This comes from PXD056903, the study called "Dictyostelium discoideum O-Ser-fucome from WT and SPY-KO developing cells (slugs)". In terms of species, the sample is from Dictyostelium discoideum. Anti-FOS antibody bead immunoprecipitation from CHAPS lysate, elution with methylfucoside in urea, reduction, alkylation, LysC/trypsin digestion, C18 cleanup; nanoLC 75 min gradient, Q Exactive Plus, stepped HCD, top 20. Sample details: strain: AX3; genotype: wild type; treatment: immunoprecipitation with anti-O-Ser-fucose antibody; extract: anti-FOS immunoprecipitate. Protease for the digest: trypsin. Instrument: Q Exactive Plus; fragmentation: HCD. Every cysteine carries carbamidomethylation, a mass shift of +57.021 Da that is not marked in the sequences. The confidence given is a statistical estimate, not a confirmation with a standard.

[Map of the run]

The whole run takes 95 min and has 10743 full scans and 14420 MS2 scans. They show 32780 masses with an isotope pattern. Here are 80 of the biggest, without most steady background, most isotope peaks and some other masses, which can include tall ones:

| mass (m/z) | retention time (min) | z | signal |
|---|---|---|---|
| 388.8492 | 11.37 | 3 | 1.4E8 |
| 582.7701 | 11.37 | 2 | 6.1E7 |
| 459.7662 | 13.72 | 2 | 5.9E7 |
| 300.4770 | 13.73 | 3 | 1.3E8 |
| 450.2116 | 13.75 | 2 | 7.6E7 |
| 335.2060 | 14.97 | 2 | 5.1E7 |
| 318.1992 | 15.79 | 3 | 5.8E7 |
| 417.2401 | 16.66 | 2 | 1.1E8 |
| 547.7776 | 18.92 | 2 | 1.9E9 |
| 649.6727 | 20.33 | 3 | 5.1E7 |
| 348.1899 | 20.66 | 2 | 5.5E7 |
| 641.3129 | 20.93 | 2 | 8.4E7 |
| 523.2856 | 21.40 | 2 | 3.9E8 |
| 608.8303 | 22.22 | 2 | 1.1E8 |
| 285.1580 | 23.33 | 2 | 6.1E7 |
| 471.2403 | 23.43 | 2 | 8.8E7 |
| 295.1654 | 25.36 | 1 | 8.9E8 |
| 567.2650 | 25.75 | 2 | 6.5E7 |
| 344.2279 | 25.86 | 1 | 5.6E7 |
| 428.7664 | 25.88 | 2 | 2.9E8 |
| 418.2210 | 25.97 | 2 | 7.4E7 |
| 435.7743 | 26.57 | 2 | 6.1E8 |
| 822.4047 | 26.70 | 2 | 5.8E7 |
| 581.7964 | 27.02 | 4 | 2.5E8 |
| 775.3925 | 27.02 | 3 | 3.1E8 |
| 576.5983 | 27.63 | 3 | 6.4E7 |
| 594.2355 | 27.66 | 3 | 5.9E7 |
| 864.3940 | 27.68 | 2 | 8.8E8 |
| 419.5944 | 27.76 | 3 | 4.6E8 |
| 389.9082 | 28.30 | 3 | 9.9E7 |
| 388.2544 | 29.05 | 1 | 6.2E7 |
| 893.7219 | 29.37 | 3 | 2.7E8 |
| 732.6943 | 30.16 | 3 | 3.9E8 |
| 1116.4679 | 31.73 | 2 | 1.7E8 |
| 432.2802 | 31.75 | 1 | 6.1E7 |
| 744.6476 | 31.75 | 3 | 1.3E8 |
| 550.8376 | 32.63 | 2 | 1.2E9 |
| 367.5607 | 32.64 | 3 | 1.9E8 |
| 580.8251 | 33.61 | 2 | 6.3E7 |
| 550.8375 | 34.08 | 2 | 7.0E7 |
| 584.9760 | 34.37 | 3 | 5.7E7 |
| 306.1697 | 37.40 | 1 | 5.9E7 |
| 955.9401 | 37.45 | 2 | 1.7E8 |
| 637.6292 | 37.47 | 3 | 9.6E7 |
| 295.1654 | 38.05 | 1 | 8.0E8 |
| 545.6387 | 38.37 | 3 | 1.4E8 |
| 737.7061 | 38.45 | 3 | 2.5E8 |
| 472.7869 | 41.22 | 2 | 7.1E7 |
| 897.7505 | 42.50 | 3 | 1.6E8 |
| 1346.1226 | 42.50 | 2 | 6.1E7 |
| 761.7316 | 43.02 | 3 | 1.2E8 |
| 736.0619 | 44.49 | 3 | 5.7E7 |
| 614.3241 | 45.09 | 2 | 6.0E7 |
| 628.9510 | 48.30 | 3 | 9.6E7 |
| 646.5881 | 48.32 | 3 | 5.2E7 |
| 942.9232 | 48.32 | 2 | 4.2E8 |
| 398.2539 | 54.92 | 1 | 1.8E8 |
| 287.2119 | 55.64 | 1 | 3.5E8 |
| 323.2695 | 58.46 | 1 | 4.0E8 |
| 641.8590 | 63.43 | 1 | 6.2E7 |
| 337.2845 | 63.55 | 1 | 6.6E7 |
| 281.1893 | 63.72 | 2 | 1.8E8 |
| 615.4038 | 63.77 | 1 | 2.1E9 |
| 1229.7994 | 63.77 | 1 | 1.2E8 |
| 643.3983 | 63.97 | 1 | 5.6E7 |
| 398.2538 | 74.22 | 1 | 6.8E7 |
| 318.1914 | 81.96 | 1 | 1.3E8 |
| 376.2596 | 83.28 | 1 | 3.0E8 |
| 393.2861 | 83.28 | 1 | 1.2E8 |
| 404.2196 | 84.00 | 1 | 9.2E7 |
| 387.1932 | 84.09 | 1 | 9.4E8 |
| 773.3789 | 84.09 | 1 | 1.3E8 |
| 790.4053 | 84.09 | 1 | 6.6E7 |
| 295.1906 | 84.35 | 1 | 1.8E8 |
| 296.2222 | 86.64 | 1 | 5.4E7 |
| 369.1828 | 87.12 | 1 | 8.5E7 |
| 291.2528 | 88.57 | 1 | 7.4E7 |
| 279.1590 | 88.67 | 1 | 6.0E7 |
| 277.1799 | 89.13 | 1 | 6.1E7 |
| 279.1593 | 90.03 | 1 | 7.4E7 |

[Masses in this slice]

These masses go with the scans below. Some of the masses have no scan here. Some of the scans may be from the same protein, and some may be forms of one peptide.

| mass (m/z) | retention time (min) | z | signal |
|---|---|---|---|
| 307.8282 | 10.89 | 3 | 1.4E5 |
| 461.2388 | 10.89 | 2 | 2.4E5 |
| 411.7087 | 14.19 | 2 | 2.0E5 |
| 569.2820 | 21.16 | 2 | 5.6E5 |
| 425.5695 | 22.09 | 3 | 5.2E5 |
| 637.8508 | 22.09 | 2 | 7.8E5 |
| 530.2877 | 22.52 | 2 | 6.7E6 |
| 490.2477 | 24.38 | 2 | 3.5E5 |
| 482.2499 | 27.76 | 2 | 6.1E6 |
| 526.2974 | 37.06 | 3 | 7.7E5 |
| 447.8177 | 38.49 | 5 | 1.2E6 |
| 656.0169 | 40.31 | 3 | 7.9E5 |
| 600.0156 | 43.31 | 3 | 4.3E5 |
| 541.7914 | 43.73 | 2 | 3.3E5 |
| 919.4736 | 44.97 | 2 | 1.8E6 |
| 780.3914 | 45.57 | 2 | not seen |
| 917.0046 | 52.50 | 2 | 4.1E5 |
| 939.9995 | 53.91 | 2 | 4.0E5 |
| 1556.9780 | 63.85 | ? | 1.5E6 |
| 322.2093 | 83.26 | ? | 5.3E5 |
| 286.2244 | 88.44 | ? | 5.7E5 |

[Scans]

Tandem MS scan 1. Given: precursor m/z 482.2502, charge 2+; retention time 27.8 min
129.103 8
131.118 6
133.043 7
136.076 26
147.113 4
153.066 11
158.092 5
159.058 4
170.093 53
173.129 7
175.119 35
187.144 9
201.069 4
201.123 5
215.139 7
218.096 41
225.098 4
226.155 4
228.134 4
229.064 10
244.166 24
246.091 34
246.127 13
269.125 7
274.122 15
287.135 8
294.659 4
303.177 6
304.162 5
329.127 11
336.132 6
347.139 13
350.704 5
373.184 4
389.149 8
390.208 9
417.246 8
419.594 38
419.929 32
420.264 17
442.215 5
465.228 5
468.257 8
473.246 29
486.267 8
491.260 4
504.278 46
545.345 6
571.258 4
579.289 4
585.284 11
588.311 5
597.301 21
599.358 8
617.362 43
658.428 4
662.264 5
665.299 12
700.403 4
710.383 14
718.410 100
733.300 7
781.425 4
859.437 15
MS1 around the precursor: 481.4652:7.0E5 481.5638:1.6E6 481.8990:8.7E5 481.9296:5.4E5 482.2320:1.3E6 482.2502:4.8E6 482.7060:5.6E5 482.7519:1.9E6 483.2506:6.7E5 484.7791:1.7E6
Fragment annotation: y1 = 175.119; y2 = 304.162; y3 = 417.246; y4 = 504.278; y5 = 617.362; y6 = 718.410; b2 = 246.091; b3 = 347.139; y1-NH3 = 158.092; y2-NH3 = 287.135; y4-H2O = 486.267; y6-H2O = 700.403; y6-H2O++ = 350.704; b2-NH3 = 229.064; b3-H2O = 329.127; b4-H2O = 442.215; a2 = 218.096; precursor-H2O++ = 473.246; internal IS-CO = 173.129; internal TI-CO = 187.144; internal IS = 201.123; internal TI = 215.139
Candidate peptides:
* NMTISIER (confidence 0.99)
Source protein: Nuclear pore complex protein nup54 (nup54, Q55BX5)
Looks chimeric with: ICLDCALESHPK, charge 3, m/z 481.56; its peaks: y1 = 147.113; y2 = 244.166; b2 = 274.122; y4 = 468.257; y5 = 597.301; b5 = 662.264; y6 = 710.383; b6 = 733.300; y7 = 781.425

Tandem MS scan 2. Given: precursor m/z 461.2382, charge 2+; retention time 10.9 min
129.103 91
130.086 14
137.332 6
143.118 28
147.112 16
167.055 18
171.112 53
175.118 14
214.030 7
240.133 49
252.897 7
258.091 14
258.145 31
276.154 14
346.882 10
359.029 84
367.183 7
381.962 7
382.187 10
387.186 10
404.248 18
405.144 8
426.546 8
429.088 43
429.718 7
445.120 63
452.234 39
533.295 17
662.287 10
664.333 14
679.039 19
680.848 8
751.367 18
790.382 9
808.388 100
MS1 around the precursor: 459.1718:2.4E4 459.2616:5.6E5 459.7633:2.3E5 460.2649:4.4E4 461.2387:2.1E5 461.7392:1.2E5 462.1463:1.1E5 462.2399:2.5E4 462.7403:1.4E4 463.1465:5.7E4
Fragment annotation: y1 = 147.112; y2 = 276.154; y3 = 404.248; y4 = 533.295; y5 = 664.333; y6 = 751.367; y7 = 808.388; b2 = 171.112; b3 = 258.145; y1-H2O = 129.103; y1-NH3 = 130.086; y6-H2O++ = 367.183; y7-H2O = 790.382; b3-H2O = 240.133; a2 = 143.118; precursor-H2O++ = 452.234; internal EKE = 387.186; internal GSME = 405.144
Candidate peptides:
* LGSMEKEK (confidence 0.99)
Source protein: Nuclear pore complex protein nup54 (nup54, Q55BX5)

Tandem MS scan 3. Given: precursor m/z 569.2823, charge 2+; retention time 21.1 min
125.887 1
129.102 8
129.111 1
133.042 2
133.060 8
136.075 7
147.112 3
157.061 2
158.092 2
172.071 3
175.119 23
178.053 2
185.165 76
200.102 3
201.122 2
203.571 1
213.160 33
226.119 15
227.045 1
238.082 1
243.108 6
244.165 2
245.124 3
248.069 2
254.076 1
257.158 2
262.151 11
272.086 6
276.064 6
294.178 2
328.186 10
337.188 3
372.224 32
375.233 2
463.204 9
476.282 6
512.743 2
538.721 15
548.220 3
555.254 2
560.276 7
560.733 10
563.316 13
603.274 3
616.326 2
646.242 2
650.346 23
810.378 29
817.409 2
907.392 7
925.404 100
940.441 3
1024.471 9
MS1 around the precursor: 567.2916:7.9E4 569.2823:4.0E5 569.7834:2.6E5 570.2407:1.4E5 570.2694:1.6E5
Fragment annotation: y1 = 175.119; y2 = 262.151; y3 = 375.233; y4 = 476.282; y5 = 563.316; y6 = 650.346; y7 = 810.378; y8 = 925.404; y8++ = 463.204; y9 = 1024.471; y9++ = 512.743; b2 = 213.160; b3 = 328.186; y1-NH3 = 158.092; y2-NH3 = 245.124; y8-H2O = 907.392; a2 = 185.165; precursor-H2O++ = 560.276; internal LS = 201.122; internal CS = 248.069; internal DC = 276.064; imm C(cam) = 133.042
Candidate peptides:
* LVDCSSTLSR (confidence 0.99)
Source protein: Obg-like ATPase 1 (DDB_G0268758, Q55ET7)

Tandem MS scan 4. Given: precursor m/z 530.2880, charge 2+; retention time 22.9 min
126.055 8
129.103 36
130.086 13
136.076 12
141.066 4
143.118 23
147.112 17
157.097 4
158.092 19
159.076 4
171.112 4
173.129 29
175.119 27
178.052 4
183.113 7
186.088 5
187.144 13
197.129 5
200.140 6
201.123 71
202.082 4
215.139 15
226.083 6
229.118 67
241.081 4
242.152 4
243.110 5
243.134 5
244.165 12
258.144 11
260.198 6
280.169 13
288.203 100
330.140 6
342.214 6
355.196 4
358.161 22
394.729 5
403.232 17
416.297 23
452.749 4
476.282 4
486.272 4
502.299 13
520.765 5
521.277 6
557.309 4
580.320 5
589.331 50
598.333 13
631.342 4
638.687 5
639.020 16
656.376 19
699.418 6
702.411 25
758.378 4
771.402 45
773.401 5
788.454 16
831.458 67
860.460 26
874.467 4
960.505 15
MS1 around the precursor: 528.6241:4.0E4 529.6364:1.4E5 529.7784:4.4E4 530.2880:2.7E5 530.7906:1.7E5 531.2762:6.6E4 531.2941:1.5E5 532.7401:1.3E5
Fragment annotation: y1 = 147.112; y2 = 260.198; y4 = 502.299; y5 = 589.331; y6 = 702.411; y7 = 831.458; y8 = 960.505; b2 = 229.118; b3 = 358.161; y1-H2O = 129.103; y1-NH3 = 130.086; a2 = 201.123; precursor-H2O++ = 521.277; internal SNQ = 330.140
Candidate peptides:
* VEEISNQLK (confidence 0.99)
Source protein: Nuclear pore complex protein nup54 (nup54, Q55BX5)

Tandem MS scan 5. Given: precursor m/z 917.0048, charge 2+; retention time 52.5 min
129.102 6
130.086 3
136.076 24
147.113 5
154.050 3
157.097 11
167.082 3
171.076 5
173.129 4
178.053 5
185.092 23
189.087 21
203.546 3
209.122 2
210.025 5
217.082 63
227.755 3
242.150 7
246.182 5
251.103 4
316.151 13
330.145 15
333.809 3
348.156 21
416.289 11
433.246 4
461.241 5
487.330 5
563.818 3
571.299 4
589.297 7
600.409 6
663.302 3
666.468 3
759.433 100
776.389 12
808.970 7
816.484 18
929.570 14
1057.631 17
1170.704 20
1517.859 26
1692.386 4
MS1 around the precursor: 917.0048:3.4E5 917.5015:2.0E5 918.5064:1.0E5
Fragment annotation: y1 = 147.113; y2 = 246.182; y4 = 416.289; y5 = 487.330; y6 = 600.409; y8 = 816.484; y9 = 929.570; y10 = 1057.631; y11 = 1170.704; y14 = 1517.859; y14++ = 759.433; y15++ = 808.970; b2 = 217.082; b3 = 316.151; b6 = 663.302; b7 = 776.389; y1-H2O = 129.102; y1-NH3 = 130.086; a2 = 189.087; internal PS-CO = 157.097; internal PS-H2O = 167.082; internal PS = 185.092; internal LQ = 242.150; internal SY = 251.103; internal PSY-H2O = 330.145; internal PSY = 348.156; internal PSYL = 461.241; internal PSYLQ = 589.297; imm Y = 136.076
Candidate peptides:
* SEVPSYLQITDIAGLVK (confidence 0.99)
Source protein: Obg-like ATPase 1 (DDB_G0268758, Q55ET7)

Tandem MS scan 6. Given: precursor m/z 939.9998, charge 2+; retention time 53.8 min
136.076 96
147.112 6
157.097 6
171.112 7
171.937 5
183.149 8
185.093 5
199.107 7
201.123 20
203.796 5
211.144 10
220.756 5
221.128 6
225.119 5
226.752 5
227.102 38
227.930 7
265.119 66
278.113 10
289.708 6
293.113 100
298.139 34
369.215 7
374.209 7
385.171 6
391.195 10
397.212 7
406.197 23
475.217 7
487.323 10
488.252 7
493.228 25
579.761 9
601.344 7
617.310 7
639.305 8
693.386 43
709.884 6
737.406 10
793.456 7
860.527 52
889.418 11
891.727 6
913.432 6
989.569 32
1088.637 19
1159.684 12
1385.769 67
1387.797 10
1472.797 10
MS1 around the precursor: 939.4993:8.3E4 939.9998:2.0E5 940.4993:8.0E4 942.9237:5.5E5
Fragment annotation: y1 = 147.112; y4 = 487.323; y7 = 860.527; y8 = 989.569; y9 = 1088.637; y10 = 1159.684; y12 = 1385.769; y12++ = 693.386; y13 = 1472.797; y14++ = 793.456; b2 = 293.113; b3 = 406.197; b4 = 493.228; b4-H2O = 475.217; a2 = 265.119; internal SP-CO = 157.097; internal AV = 171.112; internal PL-CO = 183.149; internal SP = 185.093; internal PE-CO = 199.107; internal IS = 201.123; internal PL = 211.144; internal PE = 227.102; internal YN = 278.113; internal PEA = 298.139; internal PLY = 374.209; internal SPEA = 385.171; internal LYN = 391.195; internal PLYN = 488.252; imm Y = 136.076
Candidate peptides:
* YEISPEAVEPLYNLLK with an M+1 precursor (confidence 0.99)
Source protein: Nuclear pore complex protein nup54 (nup54, Q55BX5)

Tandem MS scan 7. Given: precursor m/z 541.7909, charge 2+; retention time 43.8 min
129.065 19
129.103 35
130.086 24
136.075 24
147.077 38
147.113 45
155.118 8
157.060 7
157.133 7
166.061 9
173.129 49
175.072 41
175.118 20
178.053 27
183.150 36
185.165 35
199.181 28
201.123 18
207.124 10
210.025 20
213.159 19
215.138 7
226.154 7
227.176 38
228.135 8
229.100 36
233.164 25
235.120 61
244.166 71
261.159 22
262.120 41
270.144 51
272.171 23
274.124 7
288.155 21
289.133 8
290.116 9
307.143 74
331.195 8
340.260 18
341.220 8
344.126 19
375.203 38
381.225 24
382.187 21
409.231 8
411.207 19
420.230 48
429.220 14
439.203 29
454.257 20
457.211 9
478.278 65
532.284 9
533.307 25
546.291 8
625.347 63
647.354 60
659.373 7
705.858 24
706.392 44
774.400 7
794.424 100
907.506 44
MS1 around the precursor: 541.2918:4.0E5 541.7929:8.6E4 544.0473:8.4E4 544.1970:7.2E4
Fragment annotation: y1 = 147.113; y2 = 307.143; y3 = 420.230; y4 = 533.307; y5 = 647.354; y6 = 794.424; y7 = 907.506; y7++ = 454.257; b2 = 175.072; b3 = 288.155; y1-H2O = 129.103; y1-NH3 = 130.086; y2-H2O = 289.133; y2-NH3 = 290.116; b2-H2O = 157.060; b3-H2O = 270.144; a2 = 147.077; precursor-H2O++ = 532.284; internal NLL = 341.220; internal LFN = 375.203
Candidate peptides:
* SSLFNLLCK with an M+1 precursor (confidence 0.99)
Source protein: Obg-like ATPase 1 (DDB_G0268758, Q55ET7)

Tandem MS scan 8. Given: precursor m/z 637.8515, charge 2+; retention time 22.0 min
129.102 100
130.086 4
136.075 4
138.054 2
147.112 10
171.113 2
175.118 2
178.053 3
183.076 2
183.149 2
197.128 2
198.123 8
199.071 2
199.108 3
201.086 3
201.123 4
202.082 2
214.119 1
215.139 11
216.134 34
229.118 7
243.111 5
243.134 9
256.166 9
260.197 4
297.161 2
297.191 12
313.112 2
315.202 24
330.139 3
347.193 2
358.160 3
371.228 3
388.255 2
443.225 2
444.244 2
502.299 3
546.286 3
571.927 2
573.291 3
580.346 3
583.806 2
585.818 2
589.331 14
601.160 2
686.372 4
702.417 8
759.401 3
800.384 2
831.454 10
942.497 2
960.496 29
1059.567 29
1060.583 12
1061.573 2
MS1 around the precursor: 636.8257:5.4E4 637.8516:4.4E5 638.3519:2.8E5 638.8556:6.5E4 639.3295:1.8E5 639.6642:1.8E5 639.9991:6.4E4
Relative to scan 4, the neutral mass is about 215.13 Da heavier. The peaks in common include that scan's y1, y2, y4, y5, y6, y7 and y8. Moved by the same mass: scan 4's b2 to 444.244 (b4 here), b3 to 573.291 (b5 here).
Fragment annotation: y1 = 147.112; y2 = 260.197; y3 = 388.255; y4 = 502.299; y5 = 589.331; y6 = 702.417; y7 = 831.454; y8 = 960.496; y9 = 1059.567; b2 = 216.134; b3 = 315.202; b4 = 444.244; b5 = 573.291; b6 = 686.372; y1-H2O = 129.102; y1-NH3 = 130.086; y3-NH3 = 371.228; y8-H2O = 942.497; y10-NH3++ = 585.818; b2-H2O = 198.123; b2-NH3 = 199.108; b3-H2O = 297.191; internal IS = 201.123; internal SN = 202.082; internal EI-CO = 215.139; internal VE = 229.118; internal EI = 243.134; internal SNQ = 330.139; internal VEE = 358.160; internal ISNQ = 443.225
Candidate peptides:
* SKVEEISNQLK (confidence 0.99)
Source protein: Nuclear pore complex protein nup54 (nup54, Q55BX5)

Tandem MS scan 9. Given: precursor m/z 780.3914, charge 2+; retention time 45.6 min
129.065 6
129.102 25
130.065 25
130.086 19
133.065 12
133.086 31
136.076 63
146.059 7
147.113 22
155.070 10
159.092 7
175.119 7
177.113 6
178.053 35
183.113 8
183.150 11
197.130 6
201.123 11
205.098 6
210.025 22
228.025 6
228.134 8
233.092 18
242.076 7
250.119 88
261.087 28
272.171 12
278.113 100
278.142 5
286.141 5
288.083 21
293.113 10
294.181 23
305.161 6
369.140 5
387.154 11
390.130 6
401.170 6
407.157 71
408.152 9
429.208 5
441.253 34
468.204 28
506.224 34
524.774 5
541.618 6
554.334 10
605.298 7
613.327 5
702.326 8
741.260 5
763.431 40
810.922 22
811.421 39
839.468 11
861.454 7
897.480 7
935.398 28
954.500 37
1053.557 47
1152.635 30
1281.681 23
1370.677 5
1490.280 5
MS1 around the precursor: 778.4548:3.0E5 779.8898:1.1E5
Fragment annotation: y1 = 147.113; y2 = 294.181; y3 = 441.253; y4 = 554.334; y7 = 839.468; y8 = 954.500; y9 = 1053.557; y10 = 1152.635; y11 = 1281.681; b2 = 278.113; b3 = 407.157; b4 = 506.224; b5 = 605.298; y1-H2O = 129.102; y1-NH3 = 130.086; b2-NH3 = 261.087; b3-NH3 = 390.130; a2 = 250.119; internal GDI = 286.141; internal DGD = 288.083; internal YE = 293.113; internal VDGD = 387.154; internal DGDI = 401.170; imm Y = 136.076
Candidate peptides:
* NYEVVDGDIIFFK with an M+1 precursor (confidence 0.99)
Source protein: Obg-like ATPase 1 (DDB_G0268758, Q55ET7)

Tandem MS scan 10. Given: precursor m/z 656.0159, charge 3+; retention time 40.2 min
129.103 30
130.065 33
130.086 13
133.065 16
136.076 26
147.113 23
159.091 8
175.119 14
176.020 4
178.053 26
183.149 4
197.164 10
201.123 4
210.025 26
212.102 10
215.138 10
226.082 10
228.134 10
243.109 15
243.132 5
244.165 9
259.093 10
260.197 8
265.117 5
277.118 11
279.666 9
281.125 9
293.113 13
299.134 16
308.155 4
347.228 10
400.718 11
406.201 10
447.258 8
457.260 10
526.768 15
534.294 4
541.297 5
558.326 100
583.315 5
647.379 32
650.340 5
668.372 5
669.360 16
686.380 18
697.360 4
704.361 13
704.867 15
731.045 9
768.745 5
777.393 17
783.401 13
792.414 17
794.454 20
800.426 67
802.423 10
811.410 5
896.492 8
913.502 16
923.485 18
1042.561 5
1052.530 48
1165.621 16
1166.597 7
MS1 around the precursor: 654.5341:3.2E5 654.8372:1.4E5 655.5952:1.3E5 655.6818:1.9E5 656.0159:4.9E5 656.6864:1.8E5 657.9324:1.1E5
Fragment annotation: y1 = 147.113; y2 = 260.197; y3 = 347.228; y5 = 558.326; y5++ = 279.666; y6 = 686.380; y7 = 800.426; y7++ = 400.718; y8 = 913.502; y8++ = 457.260; y9 = 1042.561; b4 = 534.294; b5 = 647.379; b6 = 794.454; b7 = 923.485; b8 = 1052.530; b8++ = 526.768; b9 = 1165.621; b9++ = 583.315; b11++ = 704.361; y1-H2O = 129.103; y1-NH3 = 130.086; y5-NH3 = 541.297; y6-H2O = 668.372; y6-NH3 = 669.360; y7-NH3 = 783.401; y8-NH3 = 896.492; internal SI = 201.123; internal PN = 212.102; internal EL-CO = 215.138; internal IN = 228.134; internal NQ = 243.109; internal EL = 243.132; internal EE = 259.093; internal YE-CO = 265.117; internal FE = 277.118; internal PNS-H2O = 281.125; internal YE = 293.113; internal PNS = 299.134; imm Y = 136.076; b11++ iso1 = 704.867
Candidate peptides:
* KIYELFEEINQPNSIK with an M+1 precursor (confidence 0.99)
Source protein: Nuclear pore complex protein nup54 (nup54, Q55BX5)

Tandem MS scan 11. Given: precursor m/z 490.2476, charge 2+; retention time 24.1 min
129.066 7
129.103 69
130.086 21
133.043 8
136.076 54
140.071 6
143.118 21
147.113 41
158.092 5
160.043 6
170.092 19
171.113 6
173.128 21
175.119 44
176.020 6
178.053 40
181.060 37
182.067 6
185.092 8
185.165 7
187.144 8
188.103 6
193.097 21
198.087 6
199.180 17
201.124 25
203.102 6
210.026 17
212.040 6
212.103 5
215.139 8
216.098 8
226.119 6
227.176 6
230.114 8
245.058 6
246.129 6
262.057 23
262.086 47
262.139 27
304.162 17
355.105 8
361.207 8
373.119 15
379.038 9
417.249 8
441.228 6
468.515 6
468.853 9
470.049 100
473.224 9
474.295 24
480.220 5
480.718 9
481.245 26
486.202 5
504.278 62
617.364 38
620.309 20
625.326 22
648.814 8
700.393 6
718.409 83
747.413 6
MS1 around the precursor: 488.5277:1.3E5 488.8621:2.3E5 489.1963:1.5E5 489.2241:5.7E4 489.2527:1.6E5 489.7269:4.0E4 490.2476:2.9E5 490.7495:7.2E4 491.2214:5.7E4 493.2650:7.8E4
Relative to scan 1, the neutral mass is about 15.99 Da heavier. Recurring here: scan 1's y1, y2, y3, y4, y5 and y6. Moved by the same mass: that scan's b2 to 262.086.
Fragment annotation: y1 = 175.119; y2 = 304.162; y3 = 417.249; y4 = 504.278; y5 = 617.364; y6 = 718.409; b2 = 262.086; y1-NH3 = 158.092; y6-H2O = 700.393; b2-CH4SO = 198.087; b2-NH3 = 245.058; precursor-H2O++ = 481.245
Candidate peptides:
* NM[Oxidation]TISIER (confidence 0.99)
Source protein: Nuclear pore complex protein nup54 (nup54, Q55BX5)

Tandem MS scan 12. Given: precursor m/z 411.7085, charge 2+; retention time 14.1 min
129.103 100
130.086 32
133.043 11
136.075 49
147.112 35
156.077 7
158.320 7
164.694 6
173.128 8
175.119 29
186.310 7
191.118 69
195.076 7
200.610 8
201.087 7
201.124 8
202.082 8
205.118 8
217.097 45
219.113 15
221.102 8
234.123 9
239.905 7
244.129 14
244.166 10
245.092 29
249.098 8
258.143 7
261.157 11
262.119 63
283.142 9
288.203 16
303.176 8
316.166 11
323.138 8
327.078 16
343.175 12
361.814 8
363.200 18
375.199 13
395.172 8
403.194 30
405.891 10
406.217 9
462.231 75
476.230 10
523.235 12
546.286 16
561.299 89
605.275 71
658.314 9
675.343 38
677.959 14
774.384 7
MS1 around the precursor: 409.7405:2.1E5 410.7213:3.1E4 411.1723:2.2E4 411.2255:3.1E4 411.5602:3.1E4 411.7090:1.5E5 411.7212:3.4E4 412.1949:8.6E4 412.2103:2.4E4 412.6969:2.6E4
Fragment annotation: y1 = 147.112; y2 = 261.157; y3 = 375.199; y4 = 462.231; y5 = 561.299; y6 = 675.343; b2 = 262.119; y1-H2O = 129.103; y1-NH3 = 130.086; y2-NH3 = 244.129; y6-NH3 = 658.314; b2-NH3 = 245.092; b3-H2O = 343.175; a2 = 234.123; precursor-NH3++ = 403.194
Candidate peptides:
* FNVSNNK (confidence 0.98)
Source protein: Obg-like ATPase 1 (DDB_G0268758, Q55ET7)

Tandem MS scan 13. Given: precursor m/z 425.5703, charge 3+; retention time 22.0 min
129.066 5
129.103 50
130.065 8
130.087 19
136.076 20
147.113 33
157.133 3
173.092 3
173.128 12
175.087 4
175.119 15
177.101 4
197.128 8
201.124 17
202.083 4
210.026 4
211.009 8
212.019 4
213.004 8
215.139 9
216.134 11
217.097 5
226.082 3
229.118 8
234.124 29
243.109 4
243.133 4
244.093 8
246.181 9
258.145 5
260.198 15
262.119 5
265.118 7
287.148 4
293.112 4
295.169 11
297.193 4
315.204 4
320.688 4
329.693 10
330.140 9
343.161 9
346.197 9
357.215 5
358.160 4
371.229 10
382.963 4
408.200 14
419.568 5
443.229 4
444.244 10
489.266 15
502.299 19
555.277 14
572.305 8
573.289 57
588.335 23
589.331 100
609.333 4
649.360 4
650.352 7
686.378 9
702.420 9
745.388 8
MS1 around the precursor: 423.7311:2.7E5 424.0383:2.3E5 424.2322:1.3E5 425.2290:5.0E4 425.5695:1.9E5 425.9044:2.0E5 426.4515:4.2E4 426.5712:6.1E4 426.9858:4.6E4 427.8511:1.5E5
Same neutral mass as scan 8, at another charge and at about the same time. The peaks in common include scan 8's b4, b5, b6, y1, y2, y4, y5 and y6.
Fragment annotation: y1 = 147.113; y2 = 260.198; y4 = 502.299; y5 = 589.331; y5++ = 295.169; y6 = 702.420; b2 = 216.134; b3 = 315.204; b4 = 444.244; b5 = 573.289; b5++ = 287.148; b6 = 686.378; y1-H2O = 129.103; y1-NH3 = 130.087; y3-NH3 = 371.229; y5-NH3 = 572.305; b3-H2O = 297.193; b5-H2O = 555.277; precursor-H2O+++ = 419.568; internal IS-CO = 173.128; internal IS = 201.124; internal SN = 202.083; internal EI-CO = 215.139; internal VE = 229.118; internal NQ = 243.109; internal EI = 243.133; internal SNQ = 330.140; internal KVE = 357.215; internal VEE = 358.160; internal ISNQ = 443.229
Candidate peptides:
* SKVEEISNQLK (confidence 0.99)
Source protein: Nuclear pore complex protein nup54 (nup54, Q55BX5)

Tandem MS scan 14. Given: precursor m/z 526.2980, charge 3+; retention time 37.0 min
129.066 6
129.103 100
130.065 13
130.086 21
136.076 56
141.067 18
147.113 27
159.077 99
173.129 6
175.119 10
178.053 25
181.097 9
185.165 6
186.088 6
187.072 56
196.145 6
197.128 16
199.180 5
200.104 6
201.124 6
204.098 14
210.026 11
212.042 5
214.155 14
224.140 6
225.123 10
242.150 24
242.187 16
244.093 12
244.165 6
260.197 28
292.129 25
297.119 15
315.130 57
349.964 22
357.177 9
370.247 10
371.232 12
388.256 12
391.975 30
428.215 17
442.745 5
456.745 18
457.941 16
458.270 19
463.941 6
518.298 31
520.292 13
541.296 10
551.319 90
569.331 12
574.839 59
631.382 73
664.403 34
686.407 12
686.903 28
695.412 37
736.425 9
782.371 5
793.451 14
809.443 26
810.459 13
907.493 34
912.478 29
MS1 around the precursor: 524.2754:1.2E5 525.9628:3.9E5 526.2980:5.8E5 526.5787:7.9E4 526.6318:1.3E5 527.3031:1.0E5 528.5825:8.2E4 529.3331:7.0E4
Fragment annotation: y1 = 147.113; y2 = 260.197; y3 = 388.256; y4 = 551.319; y5 = 664.403; y6 = 793.451; y7 = 907.493; y8++ = 518.298; y9++ = 574.839; y10++ = 631.382; y11++ = 695.412; y11+++ = 463.941; b2 = 187.072; b3 = 315.130; b4 = 428.215; b5 = 541.296; b8 = 912.478; b8++ = 456.745; y1-H2O = 129.103; y1-NH3 = 130.086; y2-H2O = 242.187; y3-H2O = 370.247; y3-NH3 = 371.232; y11-H2O++ = 686.407; y11-NH3++ = 686.903; b3-H2O = 297.119; a2 = 159.077; precursor-NH3+++ = 520.292; internal AQ = 200.104; internal QI-CO = 214.155; internal QI = 242.150; internal NE = 244.093; internal YQ = 292.129; internal NEL = 357.177; imm Y = 136.076
Candidate peptides:
* DAQILKNELYQLK with an M+1 precursor (confidence 0.99)
Source protein: Nuclear pore complex protein nup54 (nup54, Q55BX5)

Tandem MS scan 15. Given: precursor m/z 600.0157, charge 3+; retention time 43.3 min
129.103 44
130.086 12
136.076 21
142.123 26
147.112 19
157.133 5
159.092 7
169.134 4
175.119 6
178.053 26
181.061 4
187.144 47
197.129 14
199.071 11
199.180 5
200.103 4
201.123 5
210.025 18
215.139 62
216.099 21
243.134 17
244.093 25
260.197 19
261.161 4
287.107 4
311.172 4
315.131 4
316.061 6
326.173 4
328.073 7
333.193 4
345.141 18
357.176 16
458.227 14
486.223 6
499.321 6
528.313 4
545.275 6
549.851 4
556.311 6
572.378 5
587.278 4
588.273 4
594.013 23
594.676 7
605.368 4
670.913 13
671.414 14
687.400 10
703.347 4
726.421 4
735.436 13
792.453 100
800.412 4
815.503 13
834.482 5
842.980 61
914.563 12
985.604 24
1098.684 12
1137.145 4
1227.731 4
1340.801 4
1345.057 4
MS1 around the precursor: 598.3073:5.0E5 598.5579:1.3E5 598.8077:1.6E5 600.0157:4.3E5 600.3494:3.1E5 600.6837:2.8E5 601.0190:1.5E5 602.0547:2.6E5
Fragment annotation: y1 = 147.112; y2 = 260.197; y3++ = 187.144; y5 = 572.378; y6 = 687.400; y7 = 815.503; y8 = 914.563; y9 = 985.604; y10 = 1098.684; y10++ = 549.851; y11 = 1227.731; y12 = 1340.801; y12++ = 670.913; y13++ = 735.436; y14++ = 792.453; y15++ = 842.980; b2 = 215.139; b4 = 458.227; b10++ = 556.311; y1-H2O = 129.103; y1-NH3 = 130.086; y11-H2O++ = 605.368; y13-H2O++ = 726.421; b2-H2O = 197.129; b3-H2O = 311.172; precursor-H2O+++ = 594.013; internal AQ = 200.103; internal TN = 216.099; internal EL = 243.134; internal NE = 244.093; internal DAQ = 315.131; internal TNE = 345.141; internal NEL = 357.176; internal NELE = 486.223; y12++ iso1 = 671.414
Candidate peptides:
* ITNELEIAVKDAQILK (confidence 0.99)
Source protein: Nuclear pore complex protein nup54 (nup54, Q55BX5)

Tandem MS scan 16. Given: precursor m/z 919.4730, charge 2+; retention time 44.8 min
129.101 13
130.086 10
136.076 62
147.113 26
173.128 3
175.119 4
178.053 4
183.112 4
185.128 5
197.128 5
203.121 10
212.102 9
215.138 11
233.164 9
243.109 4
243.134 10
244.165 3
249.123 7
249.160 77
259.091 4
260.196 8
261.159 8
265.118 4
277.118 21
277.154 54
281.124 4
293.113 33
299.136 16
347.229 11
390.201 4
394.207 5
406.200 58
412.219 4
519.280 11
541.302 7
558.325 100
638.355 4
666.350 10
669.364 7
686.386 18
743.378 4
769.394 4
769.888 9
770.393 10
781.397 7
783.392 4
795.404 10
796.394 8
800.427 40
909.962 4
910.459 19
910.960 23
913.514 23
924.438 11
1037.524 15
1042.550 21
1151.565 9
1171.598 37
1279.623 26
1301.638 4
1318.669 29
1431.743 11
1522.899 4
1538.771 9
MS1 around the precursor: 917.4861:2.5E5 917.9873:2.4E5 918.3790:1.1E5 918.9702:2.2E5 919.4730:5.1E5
Fragment annotation: y1 = 147.113; y2 = 260.196; y3 = 347.229; y5 = 558.325; y6 = 686.386; y7 = 800.427; y8 = 913.514; y9 = 1042.550; y10 = 1171.598; y11 = 1318.669; y12 = 1431.743; b2 = 277.154; b3 = 406.200; b4 = 519.280; b5 = 666.350; b6 = 795.404; b7 = 924.438; b8 = 1037.524; b9 = 1151.565; b10 = 1279.623; y1-H2O = 129.101; y1-NH3 = 130.086; y5-NH3 = 541.302; y6-NH3 = 669.364; y7-NH3 = 783.392; y11-NH3 = 1301.638; a2 = 249.160; a5 = 638.355; precursor-H2O++ = 909.962; precursor-NH3++ = 910.459; internal PN = 212.102; internal EL-CO = 215.138; internal LF-CO = 233.164; internal NQ = 243.109; internal EL = 243.134; internal FE-CO = 249.123; internal EE = 259.091; internal LF = 261.159; internal YE-CO = 265.118; internal FE = 277.118; internal PNS-H2O = 281.124; internal YE = 293.113; internal PNS = 299.136; internal ELF = 390.201; internal PNSI = 412.219; imm Y = 136.076; precursor-NH3++ iso1 = 910.960
Candidate peptides:
* IYELFEEINQPNSIK with an M+1 precursor (confidence 0.99)
Source protein: Nuclear pore complex protein nup54 (nup54, Q55BX5)

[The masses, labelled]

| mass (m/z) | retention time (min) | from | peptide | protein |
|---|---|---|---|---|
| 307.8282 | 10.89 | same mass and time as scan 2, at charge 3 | LGSMEKEK | nup54 |
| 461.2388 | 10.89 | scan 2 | LGSMEKEK | nup54 |
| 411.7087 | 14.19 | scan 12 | FNVSNNK | Obg-like ATPase 1 (Q55ET7) |
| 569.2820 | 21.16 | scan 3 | LVDCSSTLSR | Obg-like ATPase 1 (Q55ET7) |
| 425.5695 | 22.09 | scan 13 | SKVEEISNQLK | nup54 |
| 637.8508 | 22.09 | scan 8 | SKVEEISNQLK | nup54 |
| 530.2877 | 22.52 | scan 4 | VEEISNQLK | nup54 |
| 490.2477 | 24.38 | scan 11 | NM[Oxidation]TISIER | nup54 |
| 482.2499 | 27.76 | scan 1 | NMTISIER | nup54 |
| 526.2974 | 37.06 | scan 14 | DAQILKNELYQLK with an M+1 precursor | nup54 |
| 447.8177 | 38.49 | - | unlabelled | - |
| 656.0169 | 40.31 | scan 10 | KIYELFEEINQPNSIK with an M+1 precursor | nup54 |
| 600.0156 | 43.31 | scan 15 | ITNELEIAVKDAQILK | nup54 |
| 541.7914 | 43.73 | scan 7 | SSLFNLLCK with an M+1 precursor | Obg-like ATPase 1 (Q55ET7) |
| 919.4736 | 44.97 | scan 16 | IYELFEEINQPNSIK with an M+1 precursor | nup54 |
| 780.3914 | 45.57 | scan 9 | NYEVVDGDIIFFK with an M+1 precursor | Obg-like ATPase 1 (Q55ET7) |
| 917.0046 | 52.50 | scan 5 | SEVPSYLQITDIAGLVK | Obg-like ATPase 1 (Q55ET7) |
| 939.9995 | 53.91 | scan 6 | YEISPEAVEPLYNLLK with an M+1 precursor | nup54 |
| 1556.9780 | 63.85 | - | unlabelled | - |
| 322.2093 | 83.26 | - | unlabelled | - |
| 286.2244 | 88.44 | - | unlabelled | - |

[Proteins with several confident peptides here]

- Scans 1, 2, 4, 6, 8, 10, 11, 13, 14, 15 and 16: 9 peptides of Nuclear pore complex protein nup54 (nup54, Q55BX5). These scans cover residues 355-389 and 392-438 of its 440 residues.
- Scans 3, 5, 7, 9 and 12: 5 peptides of Obg-like ATPase 1 (DDB_G0268758, Q55ET7). These scans cover residues 8-17, 35-43, 81-97 and 372-391 of its 393 residues.